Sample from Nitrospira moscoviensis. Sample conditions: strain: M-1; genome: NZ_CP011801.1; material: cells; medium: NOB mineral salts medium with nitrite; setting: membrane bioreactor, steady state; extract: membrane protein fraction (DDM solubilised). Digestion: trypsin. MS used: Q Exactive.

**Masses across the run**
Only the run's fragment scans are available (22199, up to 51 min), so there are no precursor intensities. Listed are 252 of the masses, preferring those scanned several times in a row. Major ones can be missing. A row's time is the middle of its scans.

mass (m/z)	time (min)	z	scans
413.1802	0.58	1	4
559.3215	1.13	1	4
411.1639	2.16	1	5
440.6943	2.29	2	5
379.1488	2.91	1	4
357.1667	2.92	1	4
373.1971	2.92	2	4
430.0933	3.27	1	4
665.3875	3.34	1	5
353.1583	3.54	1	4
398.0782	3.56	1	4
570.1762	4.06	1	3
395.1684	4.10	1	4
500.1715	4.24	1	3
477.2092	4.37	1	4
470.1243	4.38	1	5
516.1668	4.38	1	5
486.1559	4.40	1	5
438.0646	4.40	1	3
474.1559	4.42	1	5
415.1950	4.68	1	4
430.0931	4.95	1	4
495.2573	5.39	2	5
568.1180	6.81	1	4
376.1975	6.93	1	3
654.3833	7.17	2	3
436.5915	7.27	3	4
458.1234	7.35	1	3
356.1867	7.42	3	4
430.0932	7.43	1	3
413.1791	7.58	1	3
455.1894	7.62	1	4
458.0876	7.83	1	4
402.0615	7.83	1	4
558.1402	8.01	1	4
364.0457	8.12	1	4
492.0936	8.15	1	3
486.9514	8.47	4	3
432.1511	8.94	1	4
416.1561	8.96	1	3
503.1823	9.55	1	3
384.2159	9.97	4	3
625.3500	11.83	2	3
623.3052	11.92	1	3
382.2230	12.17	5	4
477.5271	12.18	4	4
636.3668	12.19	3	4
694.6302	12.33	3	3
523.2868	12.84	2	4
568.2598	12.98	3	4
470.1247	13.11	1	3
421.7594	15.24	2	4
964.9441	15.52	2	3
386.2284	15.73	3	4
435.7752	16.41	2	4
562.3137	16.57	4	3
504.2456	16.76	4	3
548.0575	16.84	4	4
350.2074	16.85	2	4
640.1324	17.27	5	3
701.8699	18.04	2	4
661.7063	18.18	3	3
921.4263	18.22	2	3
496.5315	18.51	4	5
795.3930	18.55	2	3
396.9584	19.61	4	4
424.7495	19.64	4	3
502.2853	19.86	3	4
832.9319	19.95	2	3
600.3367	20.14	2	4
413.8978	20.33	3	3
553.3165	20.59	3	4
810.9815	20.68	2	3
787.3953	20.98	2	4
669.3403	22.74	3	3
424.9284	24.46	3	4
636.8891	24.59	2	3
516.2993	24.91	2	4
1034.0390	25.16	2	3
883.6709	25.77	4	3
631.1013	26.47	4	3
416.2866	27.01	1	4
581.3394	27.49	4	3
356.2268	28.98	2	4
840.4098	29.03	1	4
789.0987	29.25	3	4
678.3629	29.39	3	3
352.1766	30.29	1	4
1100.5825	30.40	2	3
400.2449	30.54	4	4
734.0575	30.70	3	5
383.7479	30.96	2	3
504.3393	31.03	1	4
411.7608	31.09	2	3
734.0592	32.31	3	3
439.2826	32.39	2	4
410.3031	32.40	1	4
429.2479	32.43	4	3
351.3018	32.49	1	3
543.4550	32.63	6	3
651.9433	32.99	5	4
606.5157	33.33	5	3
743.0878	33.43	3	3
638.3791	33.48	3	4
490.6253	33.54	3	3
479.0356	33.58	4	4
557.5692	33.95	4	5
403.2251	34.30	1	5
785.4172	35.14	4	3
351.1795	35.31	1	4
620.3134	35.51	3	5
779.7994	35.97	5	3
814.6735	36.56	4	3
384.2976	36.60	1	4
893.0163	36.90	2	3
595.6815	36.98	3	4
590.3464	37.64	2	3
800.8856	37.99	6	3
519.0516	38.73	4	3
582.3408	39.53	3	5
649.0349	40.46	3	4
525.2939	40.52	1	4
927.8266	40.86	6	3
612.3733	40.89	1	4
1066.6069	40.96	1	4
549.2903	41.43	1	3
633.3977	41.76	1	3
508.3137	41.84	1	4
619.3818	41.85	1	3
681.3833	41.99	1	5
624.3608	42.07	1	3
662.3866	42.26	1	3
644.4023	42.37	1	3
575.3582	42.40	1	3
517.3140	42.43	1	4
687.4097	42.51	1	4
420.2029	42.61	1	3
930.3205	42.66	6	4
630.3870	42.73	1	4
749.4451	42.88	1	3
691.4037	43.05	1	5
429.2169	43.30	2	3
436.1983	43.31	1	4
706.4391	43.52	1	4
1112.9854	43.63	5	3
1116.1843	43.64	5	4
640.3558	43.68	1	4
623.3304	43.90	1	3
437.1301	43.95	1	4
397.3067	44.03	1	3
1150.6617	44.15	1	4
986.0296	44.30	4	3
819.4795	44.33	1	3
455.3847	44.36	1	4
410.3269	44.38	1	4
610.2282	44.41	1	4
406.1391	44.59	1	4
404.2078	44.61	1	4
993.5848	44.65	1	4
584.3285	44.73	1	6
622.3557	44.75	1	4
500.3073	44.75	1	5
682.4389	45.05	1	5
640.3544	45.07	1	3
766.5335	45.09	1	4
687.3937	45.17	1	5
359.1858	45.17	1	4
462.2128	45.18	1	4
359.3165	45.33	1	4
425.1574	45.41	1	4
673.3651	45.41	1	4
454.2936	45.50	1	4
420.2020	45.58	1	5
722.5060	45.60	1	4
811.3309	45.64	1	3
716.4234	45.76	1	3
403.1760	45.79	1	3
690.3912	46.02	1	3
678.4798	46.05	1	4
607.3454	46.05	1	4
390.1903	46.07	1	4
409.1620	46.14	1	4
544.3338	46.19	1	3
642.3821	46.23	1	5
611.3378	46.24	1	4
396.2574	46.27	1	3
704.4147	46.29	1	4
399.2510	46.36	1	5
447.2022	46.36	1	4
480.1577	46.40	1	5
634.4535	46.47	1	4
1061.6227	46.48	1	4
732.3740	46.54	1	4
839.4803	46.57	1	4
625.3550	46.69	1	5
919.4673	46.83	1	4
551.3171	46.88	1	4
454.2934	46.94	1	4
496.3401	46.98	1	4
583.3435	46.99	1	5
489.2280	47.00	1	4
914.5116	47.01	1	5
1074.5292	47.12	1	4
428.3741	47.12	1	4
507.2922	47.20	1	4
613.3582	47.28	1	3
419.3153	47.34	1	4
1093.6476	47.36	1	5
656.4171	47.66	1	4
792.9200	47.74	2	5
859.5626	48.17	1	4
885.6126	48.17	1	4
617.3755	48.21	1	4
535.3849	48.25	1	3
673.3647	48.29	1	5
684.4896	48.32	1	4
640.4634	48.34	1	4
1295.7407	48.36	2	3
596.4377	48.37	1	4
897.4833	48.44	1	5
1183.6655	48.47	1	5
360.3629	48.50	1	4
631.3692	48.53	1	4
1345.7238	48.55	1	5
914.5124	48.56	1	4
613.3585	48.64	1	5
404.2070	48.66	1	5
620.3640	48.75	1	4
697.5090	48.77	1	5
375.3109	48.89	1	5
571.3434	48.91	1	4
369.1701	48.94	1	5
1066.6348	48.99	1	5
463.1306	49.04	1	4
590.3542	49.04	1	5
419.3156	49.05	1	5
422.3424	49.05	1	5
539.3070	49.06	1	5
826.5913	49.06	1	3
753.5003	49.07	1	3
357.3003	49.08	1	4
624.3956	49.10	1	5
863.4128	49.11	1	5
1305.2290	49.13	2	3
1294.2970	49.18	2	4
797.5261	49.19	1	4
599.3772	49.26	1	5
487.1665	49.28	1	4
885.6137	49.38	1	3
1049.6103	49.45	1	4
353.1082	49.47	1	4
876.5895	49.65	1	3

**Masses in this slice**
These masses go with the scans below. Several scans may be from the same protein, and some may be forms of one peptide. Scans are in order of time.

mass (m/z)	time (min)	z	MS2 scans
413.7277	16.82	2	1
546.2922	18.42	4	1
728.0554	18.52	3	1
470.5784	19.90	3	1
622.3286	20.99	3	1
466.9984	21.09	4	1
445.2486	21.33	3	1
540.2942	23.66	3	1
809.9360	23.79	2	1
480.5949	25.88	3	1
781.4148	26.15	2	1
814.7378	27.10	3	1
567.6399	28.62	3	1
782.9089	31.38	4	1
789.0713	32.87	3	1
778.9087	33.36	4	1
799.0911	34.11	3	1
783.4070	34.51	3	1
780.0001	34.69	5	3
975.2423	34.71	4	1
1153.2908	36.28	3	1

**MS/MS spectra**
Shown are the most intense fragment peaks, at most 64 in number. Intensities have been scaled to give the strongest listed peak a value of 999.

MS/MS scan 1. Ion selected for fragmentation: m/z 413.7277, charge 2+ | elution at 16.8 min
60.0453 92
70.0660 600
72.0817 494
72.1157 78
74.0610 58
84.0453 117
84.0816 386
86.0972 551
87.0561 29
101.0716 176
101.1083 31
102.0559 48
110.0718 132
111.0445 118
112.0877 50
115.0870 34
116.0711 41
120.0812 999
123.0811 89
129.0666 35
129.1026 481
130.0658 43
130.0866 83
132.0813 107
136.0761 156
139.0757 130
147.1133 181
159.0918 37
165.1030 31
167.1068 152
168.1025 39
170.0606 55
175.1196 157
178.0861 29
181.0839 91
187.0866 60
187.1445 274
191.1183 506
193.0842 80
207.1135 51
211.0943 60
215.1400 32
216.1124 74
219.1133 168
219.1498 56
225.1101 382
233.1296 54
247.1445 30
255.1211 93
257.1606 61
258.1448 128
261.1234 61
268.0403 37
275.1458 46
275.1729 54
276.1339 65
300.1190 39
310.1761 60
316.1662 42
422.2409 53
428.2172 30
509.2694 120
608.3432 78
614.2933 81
Sequence: AFVSFQK (prob. 99%)
Source protein: Putative Type IV pilus biogenesis/stability protein PilW (NITMOv2_3688, A0A0K2GGJ3)
Peak identities: [(147.1133, "y(1)"), (275.1729, "y(2)"), (422.2409, "y(3)"), (509.2694, "y(4)"), (608.3432, "y(5)"), (219.1133, "b(2)"), (129.1026, "y(1)-H2O"), (130.0866, "y(1)-NH3"), (257.1606, "y(2)-H2O"), (258.1448, "y(2)-NH3"), (191.1183, "a(2)"), (60.0453, "imm(S)"), (72.0817, "imm(V)"), (84.0453, "imm(Q-NH3)"), (84.0816, "imm(K-NH3)"), (101.0716, "imm(Q)"), (101.1083, "imm(K)"), (120.0812, "imm(F)")]

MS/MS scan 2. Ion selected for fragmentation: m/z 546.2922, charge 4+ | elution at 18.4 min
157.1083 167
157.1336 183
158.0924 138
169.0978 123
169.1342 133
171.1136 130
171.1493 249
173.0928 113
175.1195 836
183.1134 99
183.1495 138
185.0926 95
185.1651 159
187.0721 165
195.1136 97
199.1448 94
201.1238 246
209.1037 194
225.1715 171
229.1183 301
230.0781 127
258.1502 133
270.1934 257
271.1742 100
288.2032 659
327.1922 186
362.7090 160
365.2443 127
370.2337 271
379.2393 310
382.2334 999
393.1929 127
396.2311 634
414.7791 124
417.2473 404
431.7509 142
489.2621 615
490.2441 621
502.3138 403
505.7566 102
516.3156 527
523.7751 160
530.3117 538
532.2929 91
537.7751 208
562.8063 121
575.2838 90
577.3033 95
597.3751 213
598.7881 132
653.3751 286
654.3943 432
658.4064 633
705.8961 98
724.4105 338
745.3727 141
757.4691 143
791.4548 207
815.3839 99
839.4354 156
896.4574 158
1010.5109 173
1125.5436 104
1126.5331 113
Sequence: RLPYKVVEADNGDAHVELR as its M+1 isotope (prob. 99%)
Source protein: Chaperone protein DnaK (dnaK, A0A0K2GDF1)
Peak identities: [(175.1195, "y(1)"), (288.2032, "y(2)"), (417.2473, "y(3)"), (516.3156, "y(4)"), (653.3751, "y(5)"), (327.1922, "y(5)++"), (724.4105, "y(6)"), (362.7090, "y(6)++"), (839.4354, "y(7)"), (896.4574, "y(8)"), (1010.5109, "y(9)"), (505.7566, "y(9)++"), (1125.5436, "y(10)"), (598.7881, "y(11)++"), (270.1934, "b(2)"), (530.3117, "b(4)"), (658.4064, "b(5)"), (757.4691, "b(6)"), (379.2393, "b(6)++"), (157.1083, "y(1)-H2O"), (158.0924, "y(1)-NH3"), (271.1742, "y(2)-NH3"), (370.2337, "b(6)-H2O++"), (502.3138, "a(4)"), (171.1493, "int VV-CO"), (187.0721, "int AD"), (199.1448, "int VV"), (201.1238, "int VE-CO"), (209.1037, "int AH"), (229.1183, "int VE"), (230.0781, "int DN")]

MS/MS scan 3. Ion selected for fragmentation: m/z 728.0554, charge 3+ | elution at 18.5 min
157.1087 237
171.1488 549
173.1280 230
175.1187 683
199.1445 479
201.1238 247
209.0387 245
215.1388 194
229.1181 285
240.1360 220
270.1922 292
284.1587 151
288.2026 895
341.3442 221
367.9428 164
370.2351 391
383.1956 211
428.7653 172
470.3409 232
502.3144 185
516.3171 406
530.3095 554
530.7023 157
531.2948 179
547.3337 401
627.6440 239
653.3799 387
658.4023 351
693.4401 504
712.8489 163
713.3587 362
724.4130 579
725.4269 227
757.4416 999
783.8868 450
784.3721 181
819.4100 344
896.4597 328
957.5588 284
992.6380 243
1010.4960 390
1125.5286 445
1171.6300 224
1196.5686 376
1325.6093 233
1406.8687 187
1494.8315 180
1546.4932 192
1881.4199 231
Sequence: RLPYKVVEADNGDAHVELR as its M+1 isotope (prob. 99%)
Source protein: Chaperone protein DnaK (dnaK, A0A0K2GDF1)
Peak identities: [(175.1187, "y(1)"), (288.2026, "y(2)"), (516.3171, "y(4)"), (653.3799, "y(5)"), (724.4130, "y(6)"), (896.4597, "y(8)"), (1010.4960, "y(9)"), (1125.5286, "y(10)"), (1196.5686, "y(11)"), (1325.6093, "y(12)"), (712.8489, "y(13)++"), (270.1922, "b(2)"), (530.3095, "b(4)"), (658.4023, "b(5)"), (157.1087, "y(1)-H2O"), (370.2351, "b(6)-H2O++"), (502.3144, "a(4)"), (171.1488, "int VV-CO"), (199.1445, "int VV"), (201.1238, "int VE-CO"), (229.1181, "int VE")]

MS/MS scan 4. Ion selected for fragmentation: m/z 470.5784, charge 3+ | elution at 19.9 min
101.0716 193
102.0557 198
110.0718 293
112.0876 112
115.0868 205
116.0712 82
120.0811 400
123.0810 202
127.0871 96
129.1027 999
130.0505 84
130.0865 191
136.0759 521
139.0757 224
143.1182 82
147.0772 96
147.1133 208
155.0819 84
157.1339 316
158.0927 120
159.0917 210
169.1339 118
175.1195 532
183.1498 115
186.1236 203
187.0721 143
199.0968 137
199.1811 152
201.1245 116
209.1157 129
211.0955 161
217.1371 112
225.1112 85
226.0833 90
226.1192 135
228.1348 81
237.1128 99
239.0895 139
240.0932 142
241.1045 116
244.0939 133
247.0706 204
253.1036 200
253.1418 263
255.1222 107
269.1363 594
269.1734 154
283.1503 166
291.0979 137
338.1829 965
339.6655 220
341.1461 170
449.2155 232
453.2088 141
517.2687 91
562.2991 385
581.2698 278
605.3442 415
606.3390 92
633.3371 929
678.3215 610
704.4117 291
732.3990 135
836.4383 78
Sequence: RYELAVPQDYR (prob. 99%)
Source protein: Beta-lactamase (NITMOv2_1479, A0A0K2GAC8)
Peak identities: [(175.1195, "y(1)"), (338.1829, "y(2)"), (453.2088, "y(3)"), (581.2698, "y(4)"), (678.3215, "y(5)"), (339.6655, "y(5)++"), (449.2155, "b(3)"), (225.1112, "b(3)++"), (562.2991, "b(4)"), (633.3371, "b(5)"), (732.3990, "b(6)"), (158.0927, "y(1)-NH3"), (605.3442, "a(5)"), (704.4117, "a(6)"), (341.1461, "int PQD"), (101.0716, "imm(Q)"), (102.0557, "imm(E)"), (112.0876, "imm(R-NH3)"), (136.0759, "imm(Y)")]

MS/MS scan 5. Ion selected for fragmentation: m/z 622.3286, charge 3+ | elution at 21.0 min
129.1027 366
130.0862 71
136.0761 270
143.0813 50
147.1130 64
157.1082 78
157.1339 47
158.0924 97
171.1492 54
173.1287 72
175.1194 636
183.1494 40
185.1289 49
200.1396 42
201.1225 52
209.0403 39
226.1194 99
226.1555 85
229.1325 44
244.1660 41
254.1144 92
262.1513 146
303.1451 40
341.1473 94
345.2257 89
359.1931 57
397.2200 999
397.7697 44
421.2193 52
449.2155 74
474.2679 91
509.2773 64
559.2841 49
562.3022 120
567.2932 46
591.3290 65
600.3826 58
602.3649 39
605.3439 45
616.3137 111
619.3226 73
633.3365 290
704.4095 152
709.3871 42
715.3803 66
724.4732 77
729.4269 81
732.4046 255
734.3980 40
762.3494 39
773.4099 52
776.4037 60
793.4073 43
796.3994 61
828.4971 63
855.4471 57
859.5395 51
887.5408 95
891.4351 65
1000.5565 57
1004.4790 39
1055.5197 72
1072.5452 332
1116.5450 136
Compared with scan 4, the neutral mass is about 455.25 Da heavier. The peaks in common include scan 4's b(3), b(4), b(5), b(6) and y(1). Moved by the same mass, divided by the ion's charge: that scan's y(5)++ to 567.2932 (y(9)++ here).
Sequence: RYELAVPQDYREAVR (prob. 99%)
Source protein: Beta-lactamase (NITMOv2_1479, A0A0K2GAC8)
Peak identities: [(175.1194, "y(1)"), (345.2257, "y(3)"), (474.2679, "y(4)"), (397.2200, "y(6)++"), (567.2932, "y(9)++"), (773.4099, "y(13)++"), (449.2155, "b(3)"), (562.3022, "b(4)"), (633.3365, "b(5)"), (732.4046, "b(6)"), (1072.5452, "b(9)"), (796.3994, "b(13)++"), (157.1082, "y(1)-H2O"), (158.0924, "y(1)-NH3"), (776.4037, "y(6)-NH3"), (891.4351, "y(7)-NH3"), (1116.5450, "y(9)-NH3"), (303.1451, "b(2)-NH3"), (715.3803, "b(6)-NH3"), (1055.5197, "b(9)-NH3"), (421.2193, "a(3)"), (605.3439, "a(5)"), (704.4095, "a(6)"), (157.1339, "int LA-CO"), (185.1289, "int LA"), (226.1194, "int PQ"), (341.1473, "int PQD"), (136.0761, "imm(Y)")]

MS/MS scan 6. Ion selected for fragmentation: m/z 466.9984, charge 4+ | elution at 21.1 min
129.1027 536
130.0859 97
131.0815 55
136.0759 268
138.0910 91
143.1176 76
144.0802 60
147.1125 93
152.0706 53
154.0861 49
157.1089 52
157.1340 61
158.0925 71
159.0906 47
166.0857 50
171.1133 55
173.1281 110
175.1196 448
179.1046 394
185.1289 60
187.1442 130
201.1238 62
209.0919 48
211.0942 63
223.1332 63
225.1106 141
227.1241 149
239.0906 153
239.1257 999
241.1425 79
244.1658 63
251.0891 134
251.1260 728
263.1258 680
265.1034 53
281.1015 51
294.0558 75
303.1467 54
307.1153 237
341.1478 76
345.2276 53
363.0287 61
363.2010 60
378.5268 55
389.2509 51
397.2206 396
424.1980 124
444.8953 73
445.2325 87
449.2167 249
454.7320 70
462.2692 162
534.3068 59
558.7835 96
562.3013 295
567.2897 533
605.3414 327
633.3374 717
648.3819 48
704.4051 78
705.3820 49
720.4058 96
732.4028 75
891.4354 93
The same neutral mass as scan 5, at another charge and at about the same time. Shared peaks include that scan's b(3), b(4), b(5), b(6), y(1), y(3), y(6)++ and y(9)++.
Sequence: RYELAVPQDYREAVR (prob. 99%)
Source protein: Beta-lactamase (NITMOv2_1479, A0A0K2GAC8)
Peak identities: [(175.1196, "y(1)"), (345.2276, "y(3)"), (397.2206, "y(6)++"), (454.7320, "y(7)++"), (567.2897, "y(9)++"), (378.5268, "y(9)+++"), (449.2167, "b(3)"), (225.1106, "b(3)++"), (562.3013, "b(4)"), (633.3374, "b(5)"), (732.4028, "b(6)"), (157.1089, "y(1)-H2O"), (158.0925, "y(1)-NH3"), (891.4354, "y(7)-NH3"), (558.7835, "y(9)-NH3++"), (303.1467, "b(2)-NH3"), (534.3068, "a(4)"), (605.3414, "a(5)"), (341.1478, "int PQD"), (136.0759, "imm(Y)")]

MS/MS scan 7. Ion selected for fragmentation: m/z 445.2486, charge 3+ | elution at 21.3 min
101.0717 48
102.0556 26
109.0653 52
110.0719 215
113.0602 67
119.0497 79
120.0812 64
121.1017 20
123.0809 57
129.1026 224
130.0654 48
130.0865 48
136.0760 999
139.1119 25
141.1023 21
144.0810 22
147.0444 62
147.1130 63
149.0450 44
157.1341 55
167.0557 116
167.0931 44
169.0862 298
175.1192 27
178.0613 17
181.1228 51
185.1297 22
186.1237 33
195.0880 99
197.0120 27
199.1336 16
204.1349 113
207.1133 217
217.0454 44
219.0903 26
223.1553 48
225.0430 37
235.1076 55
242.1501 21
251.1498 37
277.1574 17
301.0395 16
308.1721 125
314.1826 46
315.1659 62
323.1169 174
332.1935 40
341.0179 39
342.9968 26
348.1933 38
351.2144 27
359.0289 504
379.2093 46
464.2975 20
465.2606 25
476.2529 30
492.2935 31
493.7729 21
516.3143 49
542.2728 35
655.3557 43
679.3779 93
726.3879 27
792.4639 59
Sequence: YALGHIYALQGK (prob. 99%)
Source protein: Putative Type IV pilus biogenesis/stability protein PilW (NITMOv2_3688, A0A0K2GGJ3)
Peak identities: [(147.1130, "y(1)"), (204.1349, "y(2)"), (332.1935, "y(3)"), (516.3143, "y(5)"), (679.3779, "y(6)"), (792.4639, "y(7)"), (465.2606, "y(8)++"), (493.7729, "y(9)++"), (235.1076, "b(2)"), (348.1933, "b(3)"), (542.2728, "b(5)"), (655.3557, "b(6)"), (129.1026, "y(1)-H2O"), (130.0865, "y(1)-NH3"), (186.1237, "y(2)-H2O"), (314.1826, "y(3)-H2O"), (315.1659, "y(3)-NH3"), (207.1133, "a(2)"), (157.1341, "int AL-CO"), (167.0931, "int GH-CO"), (185.1297, "int AL"), (195.0880, "int GH"), (223.1553, "int HI-CO"), (242.1501, "int LQ"), (251.1498, "int HI"), (277.1574, "int IY"), (308.1721, "int LGH"), (379.2093, "int ALGH"), (476.2529, "int YALQ"), (101.0717, "imm(Q)"), (110.0719, "imm(H)"), (136.0760, "imm(Y)")]

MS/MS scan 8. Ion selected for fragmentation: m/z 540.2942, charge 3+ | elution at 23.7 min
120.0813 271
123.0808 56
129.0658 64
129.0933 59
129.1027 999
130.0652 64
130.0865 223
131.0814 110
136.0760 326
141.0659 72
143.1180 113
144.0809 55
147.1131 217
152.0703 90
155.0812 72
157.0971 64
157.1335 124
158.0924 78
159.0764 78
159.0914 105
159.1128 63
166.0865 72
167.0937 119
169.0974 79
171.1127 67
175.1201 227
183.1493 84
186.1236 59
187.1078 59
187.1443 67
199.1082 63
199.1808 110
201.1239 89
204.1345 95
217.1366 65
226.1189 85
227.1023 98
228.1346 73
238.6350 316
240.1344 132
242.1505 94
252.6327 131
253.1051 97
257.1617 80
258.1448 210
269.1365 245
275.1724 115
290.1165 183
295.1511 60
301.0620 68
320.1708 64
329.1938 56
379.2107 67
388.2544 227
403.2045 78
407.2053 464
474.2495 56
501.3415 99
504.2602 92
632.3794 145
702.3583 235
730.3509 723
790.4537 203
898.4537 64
Sequence: RYSPPEVSAMILQK (prob. 99%)
Source protein: Chaperone protein DnaK (dnaK, A0A0K2GDF1)
Peak identities: [(147.1131, "y(1)"), (275.1724, "y(2)"), (388.2544, "y(3)"), (501.3415, "y(4)"), (632.3794, "y(5)"), (790.4537, "y(7)"), (320.1708, "b(2)"), (407.2053, "b(3)"), (504.2602, "b(4)"), (252.6327, "b(4)++"), (730.3509, "b(6)"), (129.1027, "y(1)-H2O"), (130.0865, "y(1)-NH3"), (257.1617, "y(2)-H2O"), (258.1448, "y(2)-NH3"), (898.4537, "b(8)-H2O"), (379.2107, "a(3)"), (702.3583, "a(6)"), (290.1165, "int SAM"), (403.2045, "int SAMI"), (136.0760, "imm(Y)")]

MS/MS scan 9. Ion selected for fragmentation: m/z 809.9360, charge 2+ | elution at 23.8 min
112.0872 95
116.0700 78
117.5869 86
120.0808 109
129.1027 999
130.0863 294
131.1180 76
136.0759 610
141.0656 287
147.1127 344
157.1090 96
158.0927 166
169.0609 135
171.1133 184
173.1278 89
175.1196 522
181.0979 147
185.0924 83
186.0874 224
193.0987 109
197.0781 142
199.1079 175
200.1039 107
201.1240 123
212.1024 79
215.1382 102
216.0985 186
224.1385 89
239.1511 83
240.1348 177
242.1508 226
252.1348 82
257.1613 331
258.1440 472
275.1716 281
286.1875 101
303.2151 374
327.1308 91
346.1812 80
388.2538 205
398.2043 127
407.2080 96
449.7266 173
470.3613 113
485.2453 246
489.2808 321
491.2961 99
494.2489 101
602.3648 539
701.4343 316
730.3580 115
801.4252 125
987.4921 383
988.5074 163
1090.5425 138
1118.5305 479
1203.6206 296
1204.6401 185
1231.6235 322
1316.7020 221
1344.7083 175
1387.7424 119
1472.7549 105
Same neutral mass as scan 8, in a different charge state and at about the same time. The peaks in common include that scan's b(3), b(6), y(1), y(2) and y(3).
Sequence: RYSPPEVSAMILQK (prob. 99%)
Source protein: Chaperone protein DnaK (dnaK, A0A0K2GDF1)
Peak identities: [(147.1127, "y(1)"), (275.1716, "y(2)"), (388.2538, "y(3)"), (407.2080, "b(3)"), (730.3580, "b(6)"), (987.4921, "b(9)"), (494.2489, "b(9)++"), (1118.5305, "b(10)"), (1231.6235, "b(11)"), (1344.7083, "b(12)"), (1472.7549, "b(13)"), (129.1027, "y(1)-H2O"), (130.0863, "y(1)-NH3"), (257.1613, "y(2)-H2O"), (258.1440, "y(2)-NH3"), (449.7266, "b(8)-H2O++"), (485.2453, "b(9)-H2O++"), (1090.5425, "a(10)"), (1203.6206, "a(11)"), (1316.7020, "a(12)"), (801.4252, "p-NH3++"), (112.0872, "imm(R-NH3)"), (136.0759, "imm(Y)")]

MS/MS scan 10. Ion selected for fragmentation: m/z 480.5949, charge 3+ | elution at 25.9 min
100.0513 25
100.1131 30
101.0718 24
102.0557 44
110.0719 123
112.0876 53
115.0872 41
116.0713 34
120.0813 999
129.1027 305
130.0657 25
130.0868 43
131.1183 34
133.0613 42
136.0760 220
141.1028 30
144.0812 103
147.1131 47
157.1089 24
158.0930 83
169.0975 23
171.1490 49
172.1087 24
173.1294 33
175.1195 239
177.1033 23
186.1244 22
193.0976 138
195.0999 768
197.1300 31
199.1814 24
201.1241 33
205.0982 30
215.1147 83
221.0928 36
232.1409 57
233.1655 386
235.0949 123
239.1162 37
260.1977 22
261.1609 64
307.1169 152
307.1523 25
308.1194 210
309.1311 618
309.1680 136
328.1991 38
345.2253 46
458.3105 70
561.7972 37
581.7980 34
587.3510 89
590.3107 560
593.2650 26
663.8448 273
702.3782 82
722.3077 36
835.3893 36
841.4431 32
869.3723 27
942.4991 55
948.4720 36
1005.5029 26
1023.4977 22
Sequence: LFGYTRDELLGR (prob. 99%)
Source protein: histidine kinase (NITMOv2_0173, A0A0K2G6N9)
Peak identities: [(175.1195, "y(1)"), (232.1409, "y(2)"), (345.2253, "y(3)"), (458.3105, "y(4)"), (587.3510, "y(5)"), (702.3782, "y(6)"), (561.7972, "y(9)++"), (590.3107, "y(10)++"), (663.8448, "y(11)++"), (261.1609, "b(2)"), (157.1089, "y(1)-H2O"), (158.0930, "y(1)-NH3"), (215.1147, "y(2)-NH3"), (328.1991, "y(3)-NH3"), (942.4991, "y(8)-NH3"), (581.7980, "y(10)-NH3++"), (233.1655, "a(2)"), (177.1033, "int FG-CO"), (193.0976, "int GY-CO"), (205.0982, "int FG"), (221.0928, "int GY"), (102.0557, "imm(E)"), (112.0876, "imm(R-NH3)"), (120.0813, "imm(F)"), (136.0760, "imm(Y)")]

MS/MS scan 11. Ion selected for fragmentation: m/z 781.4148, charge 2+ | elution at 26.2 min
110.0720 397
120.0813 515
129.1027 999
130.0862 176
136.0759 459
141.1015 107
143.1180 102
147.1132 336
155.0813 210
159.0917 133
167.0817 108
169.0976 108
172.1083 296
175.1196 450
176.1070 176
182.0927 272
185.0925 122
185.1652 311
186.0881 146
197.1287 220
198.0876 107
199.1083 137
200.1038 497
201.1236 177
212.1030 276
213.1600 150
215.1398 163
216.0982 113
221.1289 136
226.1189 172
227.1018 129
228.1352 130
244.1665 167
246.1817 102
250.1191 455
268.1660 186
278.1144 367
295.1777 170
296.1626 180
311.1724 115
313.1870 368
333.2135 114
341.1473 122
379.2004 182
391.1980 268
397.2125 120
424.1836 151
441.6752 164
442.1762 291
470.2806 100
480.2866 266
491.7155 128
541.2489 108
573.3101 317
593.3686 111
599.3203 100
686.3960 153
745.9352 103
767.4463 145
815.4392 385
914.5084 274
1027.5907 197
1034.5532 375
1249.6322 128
Sequence: QAITNPENTIFSVK (prob. 99%)
Source protein: Chaperone protein DnaK (dnaK, A0A0K2GDF1)
Peak identities: [(147.1132, "y(1)"), (246.1817, "y(2)"), (333.2135, "y(3)"), (480.2866, "y(4)"), (593.3686, "y(5)"), (1034.5532, "y(9)"), (1249.6322, "y(11)"), (200.1038, "b(2)"), (313.1870, "b(3)"), (129.1027, "y(1)-H2O"), (130.0862, "y(1)-NH3"), (182.0927, "b(2)-H2O"), (295.1777, "b(3)-H2O"), (296.1626, "b(3)-NH3"), (397.2125, "b(4)-NH3"), (172.1083, "a(2)"), (341.1473, "int NPE"), (120.0813, "imm(F)")]

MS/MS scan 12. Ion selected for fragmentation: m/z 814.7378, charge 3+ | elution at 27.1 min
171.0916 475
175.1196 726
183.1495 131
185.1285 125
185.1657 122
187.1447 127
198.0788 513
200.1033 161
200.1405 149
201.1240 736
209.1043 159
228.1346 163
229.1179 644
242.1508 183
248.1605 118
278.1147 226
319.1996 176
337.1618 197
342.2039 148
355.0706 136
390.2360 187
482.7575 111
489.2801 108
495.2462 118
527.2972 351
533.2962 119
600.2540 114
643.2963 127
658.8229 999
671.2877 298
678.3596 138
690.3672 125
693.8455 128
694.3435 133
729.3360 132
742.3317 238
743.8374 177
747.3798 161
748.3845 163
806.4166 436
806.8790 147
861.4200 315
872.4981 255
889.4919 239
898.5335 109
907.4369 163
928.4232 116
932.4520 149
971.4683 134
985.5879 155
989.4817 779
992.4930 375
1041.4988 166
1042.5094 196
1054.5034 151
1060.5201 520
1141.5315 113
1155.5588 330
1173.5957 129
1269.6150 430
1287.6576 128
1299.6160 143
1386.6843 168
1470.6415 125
Sequence: DLIQAHQWYNLAGANGYHAATK (prob. 99%)
Source protein: Beta-lactamase (NITMOv2_1479, A0A0K2GAC8)
Peak identities: [(248.1605, "y(2)"), (319.1996, "y(3)"), (390.2360, "y(4)"), (527.2972, "y(5)"), (690.3672, "y(6)"), (747.3798, "y(7)"), (861.4200, "y(8)"), (932.4520, "y(9)"), (989.4817, "y(10)"), (495.2462, "y(10)++"), (1060.5201, "y(11)"), (1173.5957, "y(12)"), (1287.6576, "y(13)"), (229.1179, "b(2)"), (342.2039, "b(3)"), (678.3596, "b(6)"), (806.4166, "b(7)"), (992.4930, "b(8)"), (1155.5588, "b(9)"), (1269.6150, "b(10)"), (971.4683, "y(10)-H2O"), (1042.5094, "y(11)-H2O"), (201.1240, "a(2)"), (185.1285, "int LA"), (200.1033, "int QA"), (200.1405, "int NL-CO"), (209.1043, "int AH"), (228.1346, "int NL"), (242.1508, "int IQ"), (278.1147, "int YN"), (337.1618, "int QAH")]

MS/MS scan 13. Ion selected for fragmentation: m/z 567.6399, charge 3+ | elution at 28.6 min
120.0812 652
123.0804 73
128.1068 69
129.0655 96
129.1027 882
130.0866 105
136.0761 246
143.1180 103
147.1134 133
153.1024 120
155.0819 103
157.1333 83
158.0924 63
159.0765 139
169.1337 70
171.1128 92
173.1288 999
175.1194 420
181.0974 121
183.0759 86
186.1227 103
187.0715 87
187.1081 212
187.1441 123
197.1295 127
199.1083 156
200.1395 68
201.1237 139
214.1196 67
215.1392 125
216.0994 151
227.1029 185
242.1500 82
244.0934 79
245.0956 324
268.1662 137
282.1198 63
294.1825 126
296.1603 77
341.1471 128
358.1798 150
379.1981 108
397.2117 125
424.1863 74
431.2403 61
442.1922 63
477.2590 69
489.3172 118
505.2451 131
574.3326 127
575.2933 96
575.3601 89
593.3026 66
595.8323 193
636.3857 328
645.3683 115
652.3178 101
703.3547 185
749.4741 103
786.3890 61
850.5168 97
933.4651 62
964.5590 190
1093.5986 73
Sequence: [Gln->pyro-Glu]-QAITNPENTIFSVKR (prob. 99%)
Source protein: Chaperone protein DnaK (dnaK, A0A0K2GDF1)
Peak identities: [(175.1194, "y(1)"), (489.3172, "y(4)"), (636.3857, "y(5)"), (749.4741, "y(6)"), (850.5168, "y(7)"), (964.5590, "y(8)"), (1093.5986, "y(9)"), (595.8323, "y(10)++"), (183.0759, "b(2)"), (296.1603, "b(3)"), (397.2117, "b(4)"), (158.0924, "y(1)-NH3"), (379.1981, "b(4)-H2O"), (155.0819, "a(2)"), (268.1662, "a(3)"), (341.1471, "int NPE"), (442.1922, "int TNPE"), (120.0812, "imm(F)")]

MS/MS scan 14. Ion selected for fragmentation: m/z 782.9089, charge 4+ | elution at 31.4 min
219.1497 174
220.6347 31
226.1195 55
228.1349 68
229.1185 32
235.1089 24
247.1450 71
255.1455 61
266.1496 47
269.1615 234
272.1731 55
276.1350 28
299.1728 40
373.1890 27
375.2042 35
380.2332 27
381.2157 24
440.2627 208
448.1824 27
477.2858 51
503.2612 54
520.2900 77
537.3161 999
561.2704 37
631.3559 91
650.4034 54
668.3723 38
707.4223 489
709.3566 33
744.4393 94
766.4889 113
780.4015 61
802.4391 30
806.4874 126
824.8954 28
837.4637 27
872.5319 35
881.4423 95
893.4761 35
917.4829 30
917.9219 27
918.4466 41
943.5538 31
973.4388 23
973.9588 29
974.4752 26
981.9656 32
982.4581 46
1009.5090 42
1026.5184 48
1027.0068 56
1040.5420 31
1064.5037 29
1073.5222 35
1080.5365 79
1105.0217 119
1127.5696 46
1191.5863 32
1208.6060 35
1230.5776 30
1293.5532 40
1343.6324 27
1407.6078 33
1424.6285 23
Sequence: VFQGEREM[Oxidation]ANDNKLLGQFDLVGIPPAPR as its M+1 isotope (prob. 98%)
Source protein: Chaperone protein DnaK (dnaK, A0A0K2GDF1)
Peak identities: [(272.1731, "y(2)"), (440.2627, "y(4)"), (220.6347, "y(4)++"), (537.3161, "y(5)"), (269.1615, "y(5)++"), (650.4034, "y(6)"), (707.4223, "y(7)"), (806.4874, "y(8)"), (247.1450, "b(2)"), (375.2042, "b(3)"), (561.2704, "b(5)"), (1064.5037, "b(9)"), (1293.5532, "b(11)"), (1407.6078, "b(12)"), (824.8954, "b(14)++"), (881.4423, "b(15)++"), (1105.0217, "b(19)++"), (255.1455, "y(2)-NH3"), (520.2900, "y(5)-NH3"), (219.1497, "a(2)"), (229.1185, "int DL"), (266.1496, "int PPA"), (276.1350, "int FQ"), (299.1728, "int LGQ"), (448.1824, "int GQFD")]

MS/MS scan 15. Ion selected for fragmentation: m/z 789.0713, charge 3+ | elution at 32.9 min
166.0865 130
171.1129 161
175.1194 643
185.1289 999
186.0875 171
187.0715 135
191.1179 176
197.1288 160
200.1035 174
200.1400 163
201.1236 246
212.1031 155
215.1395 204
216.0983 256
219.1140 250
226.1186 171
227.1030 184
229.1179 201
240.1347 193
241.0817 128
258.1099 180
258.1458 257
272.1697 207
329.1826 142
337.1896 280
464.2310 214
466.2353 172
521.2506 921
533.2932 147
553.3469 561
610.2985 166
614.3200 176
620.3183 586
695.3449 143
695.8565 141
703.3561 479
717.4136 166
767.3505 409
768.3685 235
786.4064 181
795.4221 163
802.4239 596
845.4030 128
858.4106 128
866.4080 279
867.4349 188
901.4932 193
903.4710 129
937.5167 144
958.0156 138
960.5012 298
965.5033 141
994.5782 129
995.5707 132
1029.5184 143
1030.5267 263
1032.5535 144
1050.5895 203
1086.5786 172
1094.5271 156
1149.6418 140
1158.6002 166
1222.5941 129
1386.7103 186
Sequence: ALSDAGVTAKDIQEVVM[Oxidation]VGGMTR as its M+1 isotope (prob. 99%)
Source protein: Chaperone protein DnaK (dnaK, A0A0K2GDF1)
Peak identities: [(175.1194, "y(1)"), (464.2310, "y(4)"), (521.2506, "y(5)"), (620.3183, "y(6)"), (767.3505, "y(7)"), (866.4080, "y(8)"), (965.5033, "y(9)"), (1094.5271, "y(10)"), (1222.5941, "y(11)"), (185.1289, "b(2)"), (614.3200, "b(7)"), (786.4064, "b(9)"), (1029.5184, "b(11)"), (703.3561, "y(7)-CH4SO"), (802.4239, "y(8)-CH4SO"), (901.4932, "y(9)-CH4SO"), (1158.6002, "y(11)-CH4SO"), (1386.7103, "y(13)-CH4SO"), (867.4349, "y(16)-NH3++"), (240.1347, "int GVT-H2O"), (258.1458, "int GVT"), (329.1826, "int AGVT"), (1030.5267, "b(11) iso1")]

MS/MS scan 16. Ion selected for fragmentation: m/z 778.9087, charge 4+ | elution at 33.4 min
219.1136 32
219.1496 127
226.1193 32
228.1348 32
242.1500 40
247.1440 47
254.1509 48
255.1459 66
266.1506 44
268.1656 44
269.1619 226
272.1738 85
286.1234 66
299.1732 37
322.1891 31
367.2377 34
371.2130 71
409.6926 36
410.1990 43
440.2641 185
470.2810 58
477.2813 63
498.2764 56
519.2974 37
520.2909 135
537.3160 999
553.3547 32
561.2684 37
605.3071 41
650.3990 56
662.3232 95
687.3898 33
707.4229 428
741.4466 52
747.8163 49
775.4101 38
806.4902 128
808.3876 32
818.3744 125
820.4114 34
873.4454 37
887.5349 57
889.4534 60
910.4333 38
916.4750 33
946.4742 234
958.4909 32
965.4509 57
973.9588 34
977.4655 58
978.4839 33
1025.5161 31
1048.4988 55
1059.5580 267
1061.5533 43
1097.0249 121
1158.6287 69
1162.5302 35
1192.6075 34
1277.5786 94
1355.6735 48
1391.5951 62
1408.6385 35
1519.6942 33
Sequence: VFQGEREMANDNKLLGQFDLVGIPPAPR as its M+1 isotope (prob. 99%)
Source protein: Chaperone protein DnaK (dnaK, A0A0K2GDF1)
Peak identities: [(272.1738, "y(2)"), (440.2641, "y(4)"), (537.3160, "y(5)"), (269.1619, "y(5)++"), (650.3990, "y(6)"), (707.4229, "y(7)"), (806.4902, "y(8)"), (247.1440, "b(2)"), (561.2684, "b(5)"), (977.4655, "b(8)"), (1048.4988, "b(9)"), (1162.5302, "b(10)"), (1277.5786, "b(11)"), (1391.5951, "b(12)"), (1519.6942, "b(13)"), (873.4454, "b(15)++"), (1097.0249, "b(19)++"), (255.1459, "y(2)-NH3"), (520.2909, "y(5)-NH3"), (1059.5580, "y(20)-NH3++"), (808.3876, "b(14)-NH3++"), (219.1496, "a(2)"), (266.1506, "int PPA"), (268.1656, "int GIP"), (299.1732, "int LGQ"), (367.2377, "int VGIP")]

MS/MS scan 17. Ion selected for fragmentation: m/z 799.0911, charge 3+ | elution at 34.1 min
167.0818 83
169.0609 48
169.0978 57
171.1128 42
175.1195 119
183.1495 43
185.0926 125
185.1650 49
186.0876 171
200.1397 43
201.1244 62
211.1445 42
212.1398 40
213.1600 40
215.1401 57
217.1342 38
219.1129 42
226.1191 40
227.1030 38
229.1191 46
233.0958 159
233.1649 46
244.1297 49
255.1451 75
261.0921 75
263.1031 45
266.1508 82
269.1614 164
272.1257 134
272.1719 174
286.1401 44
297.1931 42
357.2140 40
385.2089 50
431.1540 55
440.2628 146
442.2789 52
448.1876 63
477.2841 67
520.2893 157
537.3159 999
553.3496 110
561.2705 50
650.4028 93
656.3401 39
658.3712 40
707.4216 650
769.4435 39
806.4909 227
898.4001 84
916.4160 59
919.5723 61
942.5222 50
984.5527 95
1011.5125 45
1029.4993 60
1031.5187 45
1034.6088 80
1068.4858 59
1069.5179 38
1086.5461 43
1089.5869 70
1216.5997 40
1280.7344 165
Sequence: EMANDNKLLGQFDLVGIPPAPR (prob. 99%)
Source protein: Chaperone protein DnaK (dnaK, A0A0K2GDF1)
Peak identities: [(175.1195, "y(1)"), (272.1719, "y(2)"), (440.2628, "y(4)"), (537.3159, "y(5)"), (269.1614, "y(5)++"), (650.4028, "y(6)"), (707.4216, "y(7)"), (806.4909, "y(8)"), (919.5723, "y(9)"), (1034.6088, "y(10)"), (261.0921, "b(2)"), (916.4160, "b(8)"), (1029.4993, "b(9)"), (255.1451, "y(2)-NH3"), (520.2893, "y(5)-NH3"), (898.4001, "b(8)-H2O"), (1069.5179, "b(10)-NH3"), (233.0958, "a(2)"), (169.0978, "int PA"), (171.1128, "int LG"), (183.1495, "int IP-CO"), (185.1650, "int LV-CO"), (186.0876, "int AN"), (201.1244, "int DL-CO"), (211.1445, "int IP"), (213.1600, "int LV"), (229.1191, "int DL"), (263.1031, "int FD"), (266.1508, "int PPA"), (385.2089, "int DLVG")]

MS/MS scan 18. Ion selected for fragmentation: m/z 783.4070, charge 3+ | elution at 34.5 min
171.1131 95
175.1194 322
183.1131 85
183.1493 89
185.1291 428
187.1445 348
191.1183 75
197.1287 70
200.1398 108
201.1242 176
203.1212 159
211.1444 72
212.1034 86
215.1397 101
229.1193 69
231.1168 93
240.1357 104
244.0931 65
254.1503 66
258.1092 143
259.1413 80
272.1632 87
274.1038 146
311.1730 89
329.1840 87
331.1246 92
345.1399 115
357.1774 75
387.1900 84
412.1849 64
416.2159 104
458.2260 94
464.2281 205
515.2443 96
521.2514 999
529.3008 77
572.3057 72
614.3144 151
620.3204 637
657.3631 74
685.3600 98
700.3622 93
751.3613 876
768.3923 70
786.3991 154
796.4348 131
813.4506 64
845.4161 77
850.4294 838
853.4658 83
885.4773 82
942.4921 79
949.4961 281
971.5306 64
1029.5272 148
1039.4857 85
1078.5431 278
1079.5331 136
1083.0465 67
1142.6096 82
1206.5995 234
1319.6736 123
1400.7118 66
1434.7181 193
Sequence: ALSDAGVTAKDIQEVVMVGGMTR (prob. 99%)
Source protein: Chaperone protein DnaK (dnaK, A0A0K2GDF1)
Peak identities: [(175.1194, "y(1)"), (464.2281, "y(4)"), (521.2514, "y(5)"), (620.3204, "y(6)"), (751.3613, "y(7)"), (850.4294, "y(8)"), (949.4961, "y(9)"), (1078.5431, "y(10)"), (1206.5995, "y(11)"), (1319.6736, "y(12)"), (1434.7181, "y(13)"), (185.1291, "b(2)"), (272.1632, "b(3)"), (387.1900, "b(4)"), (458.2260, "b(5)"), (515.2443, "b(6)"), (614.3144, "b(7)"), (786.3991, "b(9)"), (1029.5272, "b(11)"), (1142.6096, "b(12)"), (700.3622, "b(14)++"), (259.1413, "y(2)-NH3"), (254.1503, "b(3)-H2O"), (768.3923, "b(9)-H2O"), (183.1131, "int LS-H2O"), (200.1398, "int AK"), (201.1242, "int LS"), (203.1212, "int VM-CO"), (229.1193, "int DI"), (231.1168, "int VM"), (244.0931, "int DAG"), (258.1092, "int QE"), (274.1038, "int SDA"), (329.1840, "int AGVT"), (331.1246, "int SDAG"), (357.1774, "int DIQ"), (416.2159, "int TAKD")]

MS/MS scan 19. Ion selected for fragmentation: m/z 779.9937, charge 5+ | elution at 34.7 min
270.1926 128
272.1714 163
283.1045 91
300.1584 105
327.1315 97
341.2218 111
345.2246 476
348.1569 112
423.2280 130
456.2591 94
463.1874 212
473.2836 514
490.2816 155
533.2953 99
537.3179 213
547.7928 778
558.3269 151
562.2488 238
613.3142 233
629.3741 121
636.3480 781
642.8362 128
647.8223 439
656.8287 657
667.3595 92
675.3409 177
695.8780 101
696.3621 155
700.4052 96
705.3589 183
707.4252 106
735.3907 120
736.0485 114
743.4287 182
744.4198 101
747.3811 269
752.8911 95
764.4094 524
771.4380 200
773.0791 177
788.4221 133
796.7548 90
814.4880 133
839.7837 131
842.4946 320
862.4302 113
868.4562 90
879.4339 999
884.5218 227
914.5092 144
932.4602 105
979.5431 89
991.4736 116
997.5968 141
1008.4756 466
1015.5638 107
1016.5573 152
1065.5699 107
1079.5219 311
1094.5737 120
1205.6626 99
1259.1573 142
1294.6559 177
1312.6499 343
Sequence: LRPYVNVHDMSPPIDELRALAEQGNAEDQYQLGR as its M+1 isotope (prob. 95%)
Source protein: Beta-lactamase (NITMOv2_1479, A0A0K2GAC8)
Peak identities: [(345.2246, "y(3)"), (473.2836, "y(4)"), (636.3480, "y(5)"), (764.4094, "y(6)"), (879.4339, "y(7)"), (1008.4756, "y(8)"), (1079.5219, "y(9)"), (270.1926, "b(2)"), (629.3741, "b(5)"), (743.4287, "b(6)"), (842.4946, "b(7)"), (979.5431, "b(8)"), (490.2816, "b(8)++"), (1094.5737, "b(9)"), (547.7928, "b(9)++"), (613.3142, "b(10)++"), (1312.6499, "b(11)"), (656.8287, "b(11)++"), (705.3589, "b(12)++"), (932.4602, "b(16)++"), (735.3907, "b(19)+++"), (773.0791, "b(20)+++"), (796.7548, "b(21)+++"), (1259.1573, "b(22)++"), (839.7837, "b(22)+++"), (456.2591, "y(4)-NH3"), (747.3811, "y(6)-NH3"), (1294.6559, "b(11)-H2O"), (647.8223, "b(11)-H2O++"), (423.2280, "int PPID")]

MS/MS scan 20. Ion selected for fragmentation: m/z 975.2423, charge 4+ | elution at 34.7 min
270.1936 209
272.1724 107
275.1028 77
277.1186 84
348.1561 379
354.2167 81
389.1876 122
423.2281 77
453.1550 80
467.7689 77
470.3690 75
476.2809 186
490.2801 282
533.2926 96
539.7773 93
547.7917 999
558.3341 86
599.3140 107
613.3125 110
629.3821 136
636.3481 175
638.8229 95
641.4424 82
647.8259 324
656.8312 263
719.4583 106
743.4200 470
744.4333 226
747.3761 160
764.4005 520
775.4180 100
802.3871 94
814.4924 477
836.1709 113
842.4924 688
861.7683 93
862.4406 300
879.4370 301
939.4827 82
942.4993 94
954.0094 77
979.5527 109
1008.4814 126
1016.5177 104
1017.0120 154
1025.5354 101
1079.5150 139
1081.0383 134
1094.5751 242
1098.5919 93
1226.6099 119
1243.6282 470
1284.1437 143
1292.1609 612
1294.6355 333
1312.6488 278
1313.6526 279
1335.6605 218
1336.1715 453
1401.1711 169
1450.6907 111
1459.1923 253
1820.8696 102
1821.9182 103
Sequence: LRPYVNVHDMSPPIDELRALAEQGNAEDQYQLGR as its M+3 isotope (prob. 90%)
Source protein: Beta-lactamase (NITMOv2_1479, A0A0K2GAC8)
Peak identities: [(636.3481, "y(5)"), (764.4005, "y(6)"), (879.4370, "y(7)"), (1008.4814, "y(8)"), (1079.5150, "y(9)"), (1016.5177, "y(18)++"), (1081.0383, "y(19)++"), (1243.6282, "y(22)++"), (1292.1609, "y(23)++"), (861.7683, "y(23)+++"), (1335.6605, "y(24)++"), (1401.1711, "y(25)++"), (270.1936, "b(2)"), (629.3821, "b(5)"), (743.4200, "b(6)"), (842.4924, "b(7)"), (979.5527, "b(8)"), (490.2801, "b(8)++"), (1094.5751, "b(9)"), (547.7917, "b(9)++"), (613.3125, "b(10)++"), (1312.6488, "b(11)"), (656.8312, "b(11)++"), (939.4827, "b(25)+++"), (747.3761, "y(6)-NH3"), (1294.6355, "b(11)-H2O"), (647.8259, "b(11)-H2O++"), (814.4924, "a(7)"), (423.2281, "int PPID"), (1017.0120, "y(18)++ iso1"), (1313.6526, "b(11) iso1"), (1336.1715, "y(24)++ iso1")]

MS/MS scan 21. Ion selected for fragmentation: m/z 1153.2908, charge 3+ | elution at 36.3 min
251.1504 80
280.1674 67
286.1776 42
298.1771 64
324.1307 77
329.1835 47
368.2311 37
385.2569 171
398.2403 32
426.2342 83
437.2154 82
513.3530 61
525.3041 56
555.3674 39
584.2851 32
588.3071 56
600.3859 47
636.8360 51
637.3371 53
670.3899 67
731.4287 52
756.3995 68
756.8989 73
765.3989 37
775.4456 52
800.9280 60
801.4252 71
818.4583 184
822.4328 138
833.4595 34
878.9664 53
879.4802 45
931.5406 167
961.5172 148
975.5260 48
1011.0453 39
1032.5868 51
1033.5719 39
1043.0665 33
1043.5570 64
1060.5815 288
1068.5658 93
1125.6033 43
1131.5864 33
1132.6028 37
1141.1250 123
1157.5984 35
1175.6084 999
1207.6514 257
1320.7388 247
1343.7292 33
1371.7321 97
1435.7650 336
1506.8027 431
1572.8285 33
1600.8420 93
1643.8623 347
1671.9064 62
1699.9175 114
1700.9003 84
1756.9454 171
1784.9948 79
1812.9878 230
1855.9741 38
Sequence: unassigned

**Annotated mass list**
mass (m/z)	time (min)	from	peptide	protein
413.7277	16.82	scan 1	AFVSFQK	Putative Type IV pilus biogenesis/stability protein PilW (A0A0K2GGJ3)
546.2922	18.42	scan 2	RLPYKVVEADNGDAHVELR as its M+1 isotope	dnaK
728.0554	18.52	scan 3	RLPYKVVEADNGDAHVELR as its M+1 isotope	dnaK
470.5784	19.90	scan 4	RYELAVPQDYR	Beta-lactamase (A0A0K2GAC8)
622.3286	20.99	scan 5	RYELAVPQDYREAVR	Beta-lactamase (A0A0K2GAC8)
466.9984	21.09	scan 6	RYELAVPQDYREAVR	Beta-lactamase (A0A0K2GAC8)
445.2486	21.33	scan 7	YALGHIYALQGK	Putative Type IV pilus biogenesis/stability protein PilW (A0A0K2GGJ3)
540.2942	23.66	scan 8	RYSPPEVSAMILQK	dnaK
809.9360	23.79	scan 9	RYSPPEVSAMILQK	dnaK
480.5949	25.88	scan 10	LFGYTRDELLGR	histidine kinase (A0A0K2G6N9)
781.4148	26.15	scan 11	QAITNPENTIFSVK	dnaK
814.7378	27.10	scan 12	DLIQAHQWYNLAGANGYHAATK	Beta-lactamase (A0A0K2GAC8)
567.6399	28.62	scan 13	[Gln->pyro-Glu]-QAITNPENTIFSVKR	dnaK
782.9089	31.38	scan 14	VFQGEREM[Oxidation]ANDNKLLGQFDLVGIPPAPR as its M+1 isotope	dnaK
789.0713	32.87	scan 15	ALSDAGVTAKDIQEVVM[Oxidation]VGGMTR as its M+1 isotope	dnaK
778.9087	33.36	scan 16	VFQGEREMANDNKLLGQFDLVGIPPAPR as its M+1 isotope	dnaK
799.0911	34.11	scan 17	EMANDNKLLGQFDLVGIPPAPR	dnaK
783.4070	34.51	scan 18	ALSDAGVTAKDIQEVVMVGGMTR	dnaK
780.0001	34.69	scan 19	LRPYVNVHDMSPPIDELRALAEQGNAEDQYQLGR as its M+1 isotope	Beta-lactamase (A0A0K2GAC8)
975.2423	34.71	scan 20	LRPYVNVHDMSPPIDELRALAEQGNAEDQYQLGR as its M+3 isotope	Beta-lactamase (A0A0K2GAC8)
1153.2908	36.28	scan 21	unknown	-

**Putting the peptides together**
- Scans 1 and 7: 2 peptides of Putative Type IV pilus biogenesis/stability protein PilW (NITMOv2_3688, A0A0K2GGJ3). These scans cover residues 64-70 and 83-94 of its 234 residues.
- Scans 2, 3, 8, 9, 11, 13, 14, 15, 16, 17 and 18: 7 peptides of Chaperone protein DnaK (dnaK, A0A0K2GDF1). These scans cover residues 57-71, 88-106, 109-122, 318-340 and 435-462 of its 639 residues.
- Scans 4, 5, 6, 12, 19 and 20: 4 peptides of Beta-lactamase (NITMOv2_1479, A0A0K2GAC8). These scans cover residues 25-73 and 139-160 of its 196 residues.